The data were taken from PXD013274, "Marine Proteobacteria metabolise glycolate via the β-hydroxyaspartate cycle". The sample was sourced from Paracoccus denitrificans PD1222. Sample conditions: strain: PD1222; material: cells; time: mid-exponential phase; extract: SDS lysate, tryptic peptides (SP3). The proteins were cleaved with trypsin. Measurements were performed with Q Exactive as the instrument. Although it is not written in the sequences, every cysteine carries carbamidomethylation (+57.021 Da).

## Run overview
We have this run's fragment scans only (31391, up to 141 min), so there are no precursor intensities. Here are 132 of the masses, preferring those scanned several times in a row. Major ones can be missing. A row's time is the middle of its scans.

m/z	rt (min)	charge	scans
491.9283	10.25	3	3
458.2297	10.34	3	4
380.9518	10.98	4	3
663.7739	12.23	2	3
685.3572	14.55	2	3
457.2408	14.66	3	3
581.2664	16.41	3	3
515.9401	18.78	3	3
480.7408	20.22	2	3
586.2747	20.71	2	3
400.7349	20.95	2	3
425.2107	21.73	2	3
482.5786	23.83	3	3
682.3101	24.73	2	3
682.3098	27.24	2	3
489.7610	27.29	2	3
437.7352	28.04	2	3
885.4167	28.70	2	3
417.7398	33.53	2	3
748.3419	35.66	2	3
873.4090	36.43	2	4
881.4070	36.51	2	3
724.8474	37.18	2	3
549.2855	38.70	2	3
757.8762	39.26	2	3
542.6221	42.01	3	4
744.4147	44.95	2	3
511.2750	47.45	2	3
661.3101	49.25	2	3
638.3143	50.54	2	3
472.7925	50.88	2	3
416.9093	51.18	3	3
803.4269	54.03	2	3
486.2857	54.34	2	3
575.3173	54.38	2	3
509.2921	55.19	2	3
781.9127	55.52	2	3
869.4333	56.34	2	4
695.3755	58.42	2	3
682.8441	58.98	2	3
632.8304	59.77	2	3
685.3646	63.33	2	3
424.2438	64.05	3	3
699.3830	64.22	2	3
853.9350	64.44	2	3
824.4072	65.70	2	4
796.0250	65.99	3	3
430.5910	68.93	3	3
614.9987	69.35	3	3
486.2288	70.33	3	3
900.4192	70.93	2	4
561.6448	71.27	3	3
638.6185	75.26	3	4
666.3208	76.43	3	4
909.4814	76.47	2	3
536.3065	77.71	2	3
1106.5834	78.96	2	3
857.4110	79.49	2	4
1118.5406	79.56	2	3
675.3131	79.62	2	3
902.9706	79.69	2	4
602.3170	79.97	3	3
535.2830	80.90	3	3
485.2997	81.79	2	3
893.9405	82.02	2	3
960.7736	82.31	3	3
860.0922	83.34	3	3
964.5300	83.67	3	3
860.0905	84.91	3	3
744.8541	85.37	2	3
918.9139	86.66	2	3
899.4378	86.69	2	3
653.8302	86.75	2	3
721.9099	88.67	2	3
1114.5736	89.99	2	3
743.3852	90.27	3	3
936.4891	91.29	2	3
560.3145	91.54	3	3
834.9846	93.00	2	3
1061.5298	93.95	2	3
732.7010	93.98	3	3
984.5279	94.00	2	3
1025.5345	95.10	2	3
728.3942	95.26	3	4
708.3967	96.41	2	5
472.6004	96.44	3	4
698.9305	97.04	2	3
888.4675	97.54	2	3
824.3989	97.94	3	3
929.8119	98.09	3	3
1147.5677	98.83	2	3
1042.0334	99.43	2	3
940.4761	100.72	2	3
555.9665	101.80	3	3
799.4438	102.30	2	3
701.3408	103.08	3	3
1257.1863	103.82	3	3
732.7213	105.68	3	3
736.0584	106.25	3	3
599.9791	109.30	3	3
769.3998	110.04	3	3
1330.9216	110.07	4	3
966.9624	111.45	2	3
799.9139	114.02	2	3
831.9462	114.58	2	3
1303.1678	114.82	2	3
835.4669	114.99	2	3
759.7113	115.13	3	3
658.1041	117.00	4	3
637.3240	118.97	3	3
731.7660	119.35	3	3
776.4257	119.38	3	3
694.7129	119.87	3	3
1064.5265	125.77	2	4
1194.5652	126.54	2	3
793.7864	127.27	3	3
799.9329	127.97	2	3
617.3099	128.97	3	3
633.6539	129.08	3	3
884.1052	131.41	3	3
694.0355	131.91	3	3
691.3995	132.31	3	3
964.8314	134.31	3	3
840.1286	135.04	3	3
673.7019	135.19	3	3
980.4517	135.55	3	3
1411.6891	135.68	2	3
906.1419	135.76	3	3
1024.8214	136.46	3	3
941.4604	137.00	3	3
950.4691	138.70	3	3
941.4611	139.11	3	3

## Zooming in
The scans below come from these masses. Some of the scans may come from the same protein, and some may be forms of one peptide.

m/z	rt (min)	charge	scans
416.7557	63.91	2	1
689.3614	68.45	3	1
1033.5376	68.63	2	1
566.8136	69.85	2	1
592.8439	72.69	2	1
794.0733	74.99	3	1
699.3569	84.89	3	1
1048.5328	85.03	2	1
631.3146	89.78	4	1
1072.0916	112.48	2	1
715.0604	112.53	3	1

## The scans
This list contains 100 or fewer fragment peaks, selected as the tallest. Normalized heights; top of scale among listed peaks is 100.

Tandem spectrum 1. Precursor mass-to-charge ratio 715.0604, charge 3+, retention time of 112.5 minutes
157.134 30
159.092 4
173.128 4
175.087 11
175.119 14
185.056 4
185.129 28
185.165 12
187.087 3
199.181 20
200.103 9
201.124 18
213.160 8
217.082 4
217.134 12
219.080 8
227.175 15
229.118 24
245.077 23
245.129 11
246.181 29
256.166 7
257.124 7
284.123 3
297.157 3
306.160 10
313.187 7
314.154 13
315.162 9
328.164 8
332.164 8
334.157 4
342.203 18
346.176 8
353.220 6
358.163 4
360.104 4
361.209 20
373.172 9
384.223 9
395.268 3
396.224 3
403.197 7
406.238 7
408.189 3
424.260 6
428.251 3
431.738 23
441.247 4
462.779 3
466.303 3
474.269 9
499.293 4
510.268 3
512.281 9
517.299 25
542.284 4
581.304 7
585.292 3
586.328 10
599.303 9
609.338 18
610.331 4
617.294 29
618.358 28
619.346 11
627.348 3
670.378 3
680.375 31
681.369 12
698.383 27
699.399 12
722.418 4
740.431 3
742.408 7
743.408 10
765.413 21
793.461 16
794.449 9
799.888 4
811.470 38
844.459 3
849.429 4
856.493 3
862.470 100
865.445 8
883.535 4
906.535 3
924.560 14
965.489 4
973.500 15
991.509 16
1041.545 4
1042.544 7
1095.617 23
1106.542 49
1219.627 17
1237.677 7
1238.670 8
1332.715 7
Peptide candidates:
* ALAQGASVILLDEPFTGVDVK	99%
Identified fragments: 157.134 is a2, 185.129 is b2, 185.165 is int. VI-CO, 199.181 is int. IL-CO, 200.103 is int. AQ, 201.124 is int. LD-CO, 213.160 is int. VI, 217.082 is int. DE-CO, 217.134 is int. PF-CO, 227.175 is int. IL, 229.118 is int. LD, 245.077 is int. DE, 245.129 is int. PF, 246.181 is y2, 256.166 is b3, 257.124 is int. AQG, 313.187 is int. LAQ, 328.164 is int. AQGA, 342.203 is int. LLD, 346.176 is int. PFT, 358.163 is int. LDE, 361.209 is y3, 373.172 is int. TGVD, 384.223 is b4, 403.197 is int. PFTG, 431.738 is y8²⁺, 441.247 is b5, 499.293 is y5-H2O, 512.281 is b6, 517.299 is y5, 581.304 is b7-H2O, 617.294 is int. PFTGVD, 680.375 is b8-H2O, 681.369 is b8-NH3, 698.383 is b8, 765.413 is y7, 793.461 is b9-H2O, 794.449 is b9-NH3, 811.470 is b9, 844.459 is y8-H2O, 862.470 is y8, 906.535 is b10-H2O, 924.560 is b10, 973.500 is y9-H2O, 991.509 is y9, 1106.542 is y10, 1219.627 is y11, 1332.715 is y12

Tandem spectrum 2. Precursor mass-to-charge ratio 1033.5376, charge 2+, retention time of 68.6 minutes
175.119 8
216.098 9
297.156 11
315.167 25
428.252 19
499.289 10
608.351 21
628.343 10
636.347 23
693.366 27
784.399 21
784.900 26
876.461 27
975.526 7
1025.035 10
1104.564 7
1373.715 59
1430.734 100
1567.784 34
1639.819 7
Peptide candidates:
* NTVLAHGPTAEVFTPENLR	99%
Identified fragments: 175.119 is y1, 216.098 is b2, 297.156 is b3-H2O, 315.167 is b3, 428.252 is b4, 499.289 is b5, 608.351 is a6, 628.343 is y5, 636.347 is b6, 693.366 is b7, 784.399 is y14²⁺, 784.900 is y14²⁺ iso1, 876.461 is y7, 975.526 is y8, 1025.035 is p-NH3²⁺, 1104.564 is y9, 1373.715 is y12, 1430.734 is y13, 1567.784 is y14

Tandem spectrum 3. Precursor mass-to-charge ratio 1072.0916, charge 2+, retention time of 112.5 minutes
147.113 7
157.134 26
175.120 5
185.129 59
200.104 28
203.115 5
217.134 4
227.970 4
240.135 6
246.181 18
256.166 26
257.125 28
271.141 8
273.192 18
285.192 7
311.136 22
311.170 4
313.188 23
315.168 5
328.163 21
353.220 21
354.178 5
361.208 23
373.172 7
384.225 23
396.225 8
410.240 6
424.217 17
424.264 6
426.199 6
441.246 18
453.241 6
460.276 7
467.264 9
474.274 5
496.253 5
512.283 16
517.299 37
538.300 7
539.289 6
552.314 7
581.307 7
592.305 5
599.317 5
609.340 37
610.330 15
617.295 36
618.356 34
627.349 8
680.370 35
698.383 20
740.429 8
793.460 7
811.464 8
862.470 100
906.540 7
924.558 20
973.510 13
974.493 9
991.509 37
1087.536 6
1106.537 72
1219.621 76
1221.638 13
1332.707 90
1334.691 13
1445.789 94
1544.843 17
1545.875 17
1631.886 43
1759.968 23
The same neutral mass as scan 1, in a different charge state and at about the same time. The peaks in common include scan 1's y2, y3, y5, y8, y9, y10, y11 and y12.
Peptide candidates:
* ALAQGASVILLDEPFTGVDVK	99%
Identified fragments: 147.113 is y1, 157.134 is a2, 185.129 is b2, 200.104 is int. AQ, 246.181 is y2, 256.166 is b3, 257.125 is int. AQG, 313.188 is int. LAQ, 315.168 is int. GASV, 328.163 is int. AQGA, 361.208 is y3, 373.172 is int. TGVD, 384.225 is b4, 424.217 is b5-NH3, 441.246 is b5, 460.276 is y4, 512.283 is b6, 517.299 is y5, 581.307 is b7-H2O, 599.317 is b7, 617.295 is int. PFTGVD, 680.370 is b8-H2O, 698.383 is b8, 793.460 is b9-H2O, 811.464 is b9, 862.470 is y8, 906.540 is b10-H2O, 924.558 is b10, 991.509 is y9, 1106.537 is y10, 1219.621 is y11, 1332.707 is y12, 1445.789 is y13, 1631.886 is y15

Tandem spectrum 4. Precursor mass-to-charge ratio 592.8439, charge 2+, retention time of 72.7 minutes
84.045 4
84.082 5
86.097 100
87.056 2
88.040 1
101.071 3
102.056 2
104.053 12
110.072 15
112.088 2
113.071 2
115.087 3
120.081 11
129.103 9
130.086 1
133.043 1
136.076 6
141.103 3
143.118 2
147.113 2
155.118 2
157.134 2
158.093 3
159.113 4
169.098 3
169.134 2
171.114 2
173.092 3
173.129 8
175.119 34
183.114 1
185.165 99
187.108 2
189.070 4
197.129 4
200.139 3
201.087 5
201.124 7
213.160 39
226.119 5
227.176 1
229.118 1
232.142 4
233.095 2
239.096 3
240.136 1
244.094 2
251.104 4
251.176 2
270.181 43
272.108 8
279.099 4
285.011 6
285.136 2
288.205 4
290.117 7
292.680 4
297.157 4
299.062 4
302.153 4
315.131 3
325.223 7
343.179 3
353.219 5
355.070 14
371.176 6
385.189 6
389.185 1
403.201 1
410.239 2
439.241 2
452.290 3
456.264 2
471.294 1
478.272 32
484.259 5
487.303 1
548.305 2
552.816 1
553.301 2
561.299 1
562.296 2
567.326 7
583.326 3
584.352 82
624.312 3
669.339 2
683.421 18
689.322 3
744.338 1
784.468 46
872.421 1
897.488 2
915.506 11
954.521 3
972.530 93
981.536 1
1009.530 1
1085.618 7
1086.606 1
Peptide candidates:
* VLGMTVPQALR	99%
Identified fragments: 84.045 is imm(Q-NH3), 86.097 is imm(L/I), 101.071 is imm(Q), 104.053 is imm(M), 112.088 is imm(R-NH3), 143.118 is int. LG-CO, 158.093 is y1-NH3, 169.134 is int. VP-CO, 171.114 is int. LG, 173.129 is int. TV-CO, 175.119 is y1, 183.114 is int. TV-H2O, 185.165 is a2, 189.070 is int. GM, 197.129 is int. VP, 201.124 is int. TV, 213.160 is b2, 226.119 is int. PQ, 233.095 is int. MT, 270.181 is b3, 272.108 is int. GMT-H2O, 288.205 is y2, 290.117 is int. GMT, 292.680 is y5²⁺, 297.157 is int. PQA, 302.153 is int. LGM, 389.185 is int. GMTV, 403.201 is int. LGMT, 410.239 is int. PQAL, 484.259 is b5-H2O, 487.303 is y4, 567.326 is y5-NH3, 583.326 is b6-H2O, 584.352 is y5, 683.421 is y6, 784.468 is y7, 897.488 is b9, 915.506 is y8, 954.521 is y9-H2O, 972.530 is y9, 1085.618 is y10

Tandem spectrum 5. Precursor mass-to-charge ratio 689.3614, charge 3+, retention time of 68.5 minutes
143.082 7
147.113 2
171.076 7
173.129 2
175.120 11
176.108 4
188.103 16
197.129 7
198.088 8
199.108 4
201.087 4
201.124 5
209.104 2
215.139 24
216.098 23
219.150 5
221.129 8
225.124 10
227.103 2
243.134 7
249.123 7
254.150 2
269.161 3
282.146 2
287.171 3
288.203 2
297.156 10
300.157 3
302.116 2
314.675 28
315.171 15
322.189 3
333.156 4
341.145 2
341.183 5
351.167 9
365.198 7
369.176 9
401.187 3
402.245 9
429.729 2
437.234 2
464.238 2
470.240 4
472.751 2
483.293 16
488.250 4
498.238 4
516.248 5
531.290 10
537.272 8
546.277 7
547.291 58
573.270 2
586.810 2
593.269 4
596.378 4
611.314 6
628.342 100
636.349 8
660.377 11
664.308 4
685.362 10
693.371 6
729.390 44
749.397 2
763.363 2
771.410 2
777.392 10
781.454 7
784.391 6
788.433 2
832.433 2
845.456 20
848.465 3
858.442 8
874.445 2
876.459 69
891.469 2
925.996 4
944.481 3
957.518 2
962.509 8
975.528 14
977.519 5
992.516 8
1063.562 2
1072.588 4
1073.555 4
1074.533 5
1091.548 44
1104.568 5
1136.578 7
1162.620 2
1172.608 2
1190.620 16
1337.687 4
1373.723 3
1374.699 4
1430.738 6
The same neutral mass as scan 2, at another charge and at about the same time. Shared peaks include scan 2's b7, y1, y5, y7, y8, y9, y13 and y14²⁺.
Peptide candidates:
* NTVLAHGPTAEVFTPENLR	99%
Identified fragments: 173.129 is int. TV-CO, 175.120 is y1, 188.103 is a2, 198.088 is b2-H2O, 199.108 is int. PT, 201.087 is int. AE, 201.124 is int. TV, 209.104 is int. AH, 216.098 is b2, 221.129 is int. FT-CO, 227.103 is int. PE, 249.123 is int. FT, 287.171 is a3, 288.203 is y2, 297.156 is b3-H2O, 314.675 is y5²⁺, 315.171 is b3, 322.189 is int. LAH, 341.145 is int. PEN, 365.198 is y6²⁺, 402.245 is y3, 429.729 is y7-H2O²⁺, 437.234 is b9-H2O²⁺, 472.751 is b10-H2O²⁺, 531.290 is y4, 537.272 is b11-H2O²⁺, 546.277 is b11²⁺, 586.810 is b12-H2O²⁺, 611.314 is y5-NH3, 628.342 is y5, 636.349 is b6, 693.371 is b7, 729.390 is y6, 784.391 is y14²⁺, 858.442 is y7-H2O, 874.445 is b9-NH3, 876.459 is y7, 891.469 is b9, 925.996 is y17²⁺, 957.518 is y8-H2O, 962.509 is b10, 975.528 is y8, 1063.562 is a11, 1074.533 is b11-NH3, 1091.548 is b11, 1104.568 is y9, 1162.620 is a12, 1172.608 is b12-H2O, 1190.620 is b12, 1337.687 is b13, 1430.738 is y13
Probable second peptide in the scan: ELGSFGQIPGM[Oxidation]VK/2 at m/z 689.86, with 147.113 is y1, 243.134 is b2, 300.157 is b3, 547.291 is y5, 660.377 is y6, 788.433 is y7, 845.456 is y8, 1136.578 is y11

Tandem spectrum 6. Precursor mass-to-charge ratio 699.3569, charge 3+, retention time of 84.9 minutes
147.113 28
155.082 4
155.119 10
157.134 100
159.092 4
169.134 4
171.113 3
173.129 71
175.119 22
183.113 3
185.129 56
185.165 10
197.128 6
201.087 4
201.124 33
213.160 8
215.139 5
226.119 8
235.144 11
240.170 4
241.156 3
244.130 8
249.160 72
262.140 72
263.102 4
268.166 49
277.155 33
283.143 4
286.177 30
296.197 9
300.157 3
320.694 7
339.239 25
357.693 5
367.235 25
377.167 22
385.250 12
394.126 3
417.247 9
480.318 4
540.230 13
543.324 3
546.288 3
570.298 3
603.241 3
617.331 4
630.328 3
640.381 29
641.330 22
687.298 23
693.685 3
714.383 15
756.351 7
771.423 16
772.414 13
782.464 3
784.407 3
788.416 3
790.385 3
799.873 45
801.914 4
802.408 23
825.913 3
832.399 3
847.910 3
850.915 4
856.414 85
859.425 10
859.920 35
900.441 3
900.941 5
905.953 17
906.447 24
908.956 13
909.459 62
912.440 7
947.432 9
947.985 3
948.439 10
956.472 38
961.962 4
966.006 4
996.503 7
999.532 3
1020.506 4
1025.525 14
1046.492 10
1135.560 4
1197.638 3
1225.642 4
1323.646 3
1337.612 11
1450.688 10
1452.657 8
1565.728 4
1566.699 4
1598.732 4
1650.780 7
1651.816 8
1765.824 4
Peptide candidates:
* ALTVLSDDERPLVFYDDK	99%
Identified fragments: 147.113 is y1, 157.134 is a2, 173.129 is int. TV-CO, 183.113 is int. TV-H2O, 185.129 is b2, 185.165 is int. VL-CO, 197.128 is int. LT-H2O, 201.124 is int. TV, 213.160 is int. VL, 215.139 is int. LT, 244.130 is y2-H2O, 262.140 is y2, 268.166 is b3-H2O, 286.177 is b3, 367.235 is b4-H2O, 377.167 is y3, 394.126 is int. YDD, 480.318 is b5-H2O, 540.230 is y4, 641.330 is y10²⁺, 687.298 is y5, 693.685 is p-NH3³⁺, 756.351 is y12²⁺, 799.873 is y13²⁺, 856.414 is y14²⁺, 905.953 is y15²⁺, 906.447 is y15²⁺ iso1, 908.956 is b16-H2O²⁺, 909.459 is b16-NH3²⁺, 956.472 is y16²⁺, 996.503 is y8, 1598.732 is y13

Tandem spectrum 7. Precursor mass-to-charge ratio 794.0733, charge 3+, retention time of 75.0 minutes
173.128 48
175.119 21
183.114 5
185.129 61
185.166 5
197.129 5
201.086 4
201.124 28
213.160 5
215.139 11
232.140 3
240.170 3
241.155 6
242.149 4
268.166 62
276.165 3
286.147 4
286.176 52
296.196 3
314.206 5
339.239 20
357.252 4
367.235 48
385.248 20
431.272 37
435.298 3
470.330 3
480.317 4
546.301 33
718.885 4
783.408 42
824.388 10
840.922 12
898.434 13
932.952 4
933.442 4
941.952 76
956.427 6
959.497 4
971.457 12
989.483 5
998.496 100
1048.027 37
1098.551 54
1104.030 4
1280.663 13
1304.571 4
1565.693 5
Against scan 6, the neutral mass is about 284.15 Da heavier. Recurring here: that scan's b2 and b3. Moved by the same mass: that scan's y1 to 431.272 (y3 here), y2 to 546.301 (y4 here), y4 to 824.388 (y6 here), y5 to 971.457 (y7 here), y8 to 1280.663 (y10 here).
Peptide candidates:
* ALTVLSDDERPLVFYDDKQR	99%
Identified fragments: 173.128 is int. TV-CO, 175.119 is y1, 183.114 is int. TV-H2O, 185.129 is b2, 185.166 is int. VL-CO, 197.129 is int. LT-H2O, 201.124 is int. TV, 213.160 is int. VL, 215.139 is int. LT, 268.166 is b3-H2O, 286.176 is b3, 296.196 is int. LTV-H2O, 314.206 is int. LTV, 357.252 is a4, 367.235 is b4-H2O, 385.248 is b4, 431.272 is y3, 480.317 is b5-H2O, 546.301 is y4, 718.885 is y11²⁺, 783.408 is y12²⁺, 824.388 is y6, 840.922 is y13²⁺, 898.434 is y14²⁺, 932.952 is y15-H2O²⁺, 933.442 is y15-NH3²⁺, 941.952 is y15²⁺, 971.457 is y7, 989.483 is y16-H2O²⁺, 998.496 is y16²⁺, 1048.027 is y17²⁺, 1098.551 is y18²⁺, 1280.663 is y10

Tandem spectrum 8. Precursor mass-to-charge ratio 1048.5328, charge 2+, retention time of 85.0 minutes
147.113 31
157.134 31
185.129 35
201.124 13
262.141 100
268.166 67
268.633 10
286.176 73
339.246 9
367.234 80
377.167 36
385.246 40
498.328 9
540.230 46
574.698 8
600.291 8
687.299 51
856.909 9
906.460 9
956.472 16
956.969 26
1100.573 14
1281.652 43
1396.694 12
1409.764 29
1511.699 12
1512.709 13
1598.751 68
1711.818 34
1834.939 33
Same neutral mass as scan 6, at another charge and at about the same time. The peaks in common include that scan's b3, y1, y2, y3, y4, y5, y13 and y16²⁺.
Peptide candidates:
* ALTVLSDDERPLVFYDDK	99%
Identified fragments: 147.113 is y1, 157.134 is a2, 185.129 is b2, 201.124 is int. TV, 262.141 is y2, 268.166 is b3-H2O, 286.176 is b3, 367.234 is b4-H2O, 377.167 is y3, 385.246 is b4, 498.328 is b5, 540.230 is y4, 687.299 is y5, 956.472 is y16²⁺, 956.969 is y16²⁺ iso1, 1100.573 is b10, 1281.652 is y10, 1396.694 is y11, 1409.764 is b13, 1511.699 is y12, 1512.709 is y12 iso1, 1598.751 is y13, 1711.818 is y14, 1834.939 is b16

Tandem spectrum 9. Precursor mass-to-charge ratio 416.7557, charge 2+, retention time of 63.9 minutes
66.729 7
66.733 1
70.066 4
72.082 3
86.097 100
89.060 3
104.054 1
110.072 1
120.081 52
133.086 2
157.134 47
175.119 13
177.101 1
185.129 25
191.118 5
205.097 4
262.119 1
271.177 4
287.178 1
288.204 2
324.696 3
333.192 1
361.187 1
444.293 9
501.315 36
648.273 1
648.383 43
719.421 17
Peptide candidates:
* LAFGGVLR	99%
Identified fragments: 72.082 is imm(V), 86.097 is imm(L/I), 120.081 is imm(F), 157.134 is a2, 175.119 is y1, 177.101 is int. FG-CO, 185.129 is b2, 205.097 is int. FG, 262.119 is int. FGG, 271.177 is y2-NH3, 288.204 is y2, 324.696 is y6²⁺, 361.187 is int. FGGV, 444.293 is y4, 501.315 is y5, 648.383 is y6, 719.421 is y7

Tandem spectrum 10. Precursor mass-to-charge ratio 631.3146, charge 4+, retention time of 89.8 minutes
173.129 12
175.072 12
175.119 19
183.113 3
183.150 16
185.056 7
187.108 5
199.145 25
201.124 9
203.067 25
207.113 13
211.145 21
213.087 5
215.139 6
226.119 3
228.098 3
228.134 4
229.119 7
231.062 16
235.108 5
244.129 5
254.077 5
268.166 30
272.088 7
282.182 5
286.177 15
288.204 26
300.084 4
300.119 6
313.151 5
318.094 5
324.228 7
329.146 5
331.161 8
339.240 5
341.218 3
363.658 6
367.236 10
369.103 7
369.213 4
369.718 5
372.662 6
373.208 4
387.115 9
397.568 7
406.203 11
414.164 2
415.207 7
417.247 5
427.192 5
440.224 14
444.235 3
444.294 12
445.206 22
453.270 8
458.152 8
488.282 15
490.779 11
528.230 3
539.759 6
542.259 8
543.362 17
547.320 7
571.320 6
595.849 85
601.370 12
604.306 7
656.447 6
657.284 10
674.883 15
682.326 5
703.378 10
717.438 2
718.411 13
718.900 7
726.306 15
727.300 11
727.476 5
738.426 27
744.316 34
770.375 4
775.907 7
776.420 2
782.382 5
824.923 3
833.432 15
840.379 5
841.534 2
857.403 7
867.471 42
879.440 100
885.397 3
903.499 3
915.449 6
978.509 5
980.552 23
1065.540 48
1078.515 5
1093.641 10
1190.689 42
Peptide candidates:
* SDKNPDSIDDSSAPLIEHLAELR	99%
Identified fragments: 173.129 is int. SI-CO, 175.072 is a2, 175.119 is y1, 183.113 is int. SI-H2O, 183.150 is int. PL-CO, 185.056 is b2-H2O, 201.124 is int. SI, 203.067 is b2, 211.145 is int. PL, 213.087 is int. PD, 229.119 is int. ID, 231.062 is int. DD, 244.129 is int. DK, 282.182 is int. APL, 288.204 is y2, 300.084 is int. DDS-H2O, 300.119 is int. PDS, 313.151 is b3-H2O, 318.094 is int. DDS, 324.228 is int. PLI, 329.146 is b6²⁺, 331.161 is b3, 363.658 is b7-H2O²⁺, 369.213 is int. SAPL, 369.718 is y6²⁺, 372.662 is b7²⁺, 397.568 is y10³⁺, 414.164 is int. NPDS, 417.247 is y3, 427.192 is b4-H2O, 445.206 is b4, 453.270 is int. PLIE, 488.282 is y4, 490.779 is y8²⁺, 528.230 is int. PDSID, 542.259 is b5, 547.320 is y9²⁺, 595.849 is y10²⁺, 601.370 is y5, 657.284 is b6, 674.883 is y12²⁺, 726.306 is b7-H2O, 738.426 is y6, 744.316 is b7, 775.907 is y14²⁺, 833.432 is y15²⁺, 840.379 is b8-NH3, 857.403 is b8, 867.471 is y7, 980.552 is y8, 1093.641 is y9, 1190.689 is y10

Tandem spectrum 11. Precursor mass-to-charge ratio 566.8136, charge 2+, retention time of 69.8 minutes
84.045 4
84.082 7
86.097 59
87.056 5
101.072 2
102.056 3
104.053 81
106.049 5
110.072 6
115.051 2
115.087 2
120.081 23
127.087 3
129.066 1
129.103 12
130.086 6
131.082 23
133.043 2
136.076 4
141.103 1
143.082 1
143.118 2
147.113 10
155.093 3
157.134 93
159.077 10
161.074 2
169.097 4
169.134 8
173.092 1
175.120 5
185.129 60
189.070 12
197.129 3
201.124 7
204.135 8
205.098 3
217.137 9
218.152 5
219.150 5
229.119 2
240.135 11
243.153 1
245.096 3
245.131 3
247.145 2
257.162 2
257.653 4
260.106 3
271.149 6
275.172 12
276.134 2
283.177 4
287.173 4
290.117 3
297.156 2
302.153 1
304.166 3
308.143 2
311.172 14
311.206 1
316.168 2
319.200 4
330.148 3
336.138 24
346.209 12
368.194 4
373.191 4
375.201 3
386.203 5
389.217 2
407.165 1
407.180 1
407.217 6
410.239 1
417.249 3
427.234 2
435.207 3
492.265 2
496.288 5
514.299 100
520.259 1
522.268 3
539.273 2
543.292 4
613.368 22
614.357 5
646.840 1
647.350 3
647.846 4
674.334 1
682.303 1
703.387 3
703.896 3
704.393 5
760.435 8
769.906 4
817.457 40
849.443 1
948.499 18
Peptide candidates:
* ALMGFVPAAAGK	99%
Identified fragments: 84.082 is imm(K-NH3), 86.097 is imm(L/I), 101.072 is int. AG-CO, 104.053 is imm(M), 115.087 is int. AA-CO, 120.081 is imm(F), 129.066 is int. AG, 129.103 is y1-H2O, 130.086 is y1-NH3, 141.103 is int. PA-CO, 143.082 is int. AA, 147.113 is y1, 157.134 is a2, 161.074 is int. MG-CO, 169.097 is int. PA, 169.134 is int. VP-CO, 185.129 is b2, 189.070 is int. MG, 197.129 is int. VP, 204.135 is y2, 205.098 is int. GF, 217.137 is int. LM-CO, 219.150 is int. FV-CO, 240.135 is int. PAA, 245.131 is int. LM, 247.145 is int. FV, 257.162 is y3-H2O, 257.653 is y6²⁺, 275.172 is y3, 302.153 is int. LMG, 304.166 is int. GFV, 311.172 is int. PAAA, 316.168 is b3, 336.138 is int. MGF, 346.209 is y4, 368.194 is int. PAAAG, 373.191 is b4, 417.249 is y5, 435.207 is int. MGFV, 492.265 is a5, 514.299 is y6, 520.259 is b5, 613.368 is y7, 760.435 is y8, 817.457 is y9, 948.499 is y10

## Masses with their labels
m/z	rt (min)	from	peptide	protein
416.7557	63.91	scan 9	LAFGGVLR	ABC transporter related protein (A1B1G9)
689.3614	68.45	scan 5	NTVLAHGPTAEVFTPENLR	ABC transporter related protein (A1B1G9)
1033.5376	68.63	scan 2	NTVLAHGPTAEVFTPENLR	ABC transporter related protein (A1B1G9)
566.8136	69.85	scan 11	ALMGFVPAAAGK	ABC transporter related protein (A1B1G9)
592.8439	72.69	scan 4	VLGMTVPQALR	ABC transporter related protein (A1B1G9)
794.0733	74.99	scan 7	ALTVLSDDERPLVFYDDKQR	ABC transporter related protein (A1B1G9)
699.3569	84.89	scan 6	ALTVLSDDERPLVFYDDK	ABC transporter related protein (A1B1G9)
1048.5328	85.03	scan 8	ALTVLSDDERPLVFYDDK	ABC transporter related protein (A1B1G9)
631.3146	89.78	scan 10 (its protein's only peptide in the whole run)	SDKNPDSIDDSSAPLIEHLAELR	tatC (rests on one peptide)
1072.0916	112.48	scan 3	ALAQGASVILLDEPFTGVDVK	ABC transporter related protein (A1B1G9)
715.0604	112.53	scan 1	ALAQGASVILLDEPFTGVDVK	ABC transporter related protein (A1B1G9)

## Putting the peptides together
- Scans 1, 2, 3, 4, 5, 6, 7, 8, 9 and 11: 7 peptides of ABC transporter related protein (Pden_1258, A1B1G9). These scans cover residues 52-63, 66-76, 156-176, 217-243 and 260-279 of its 289 residues.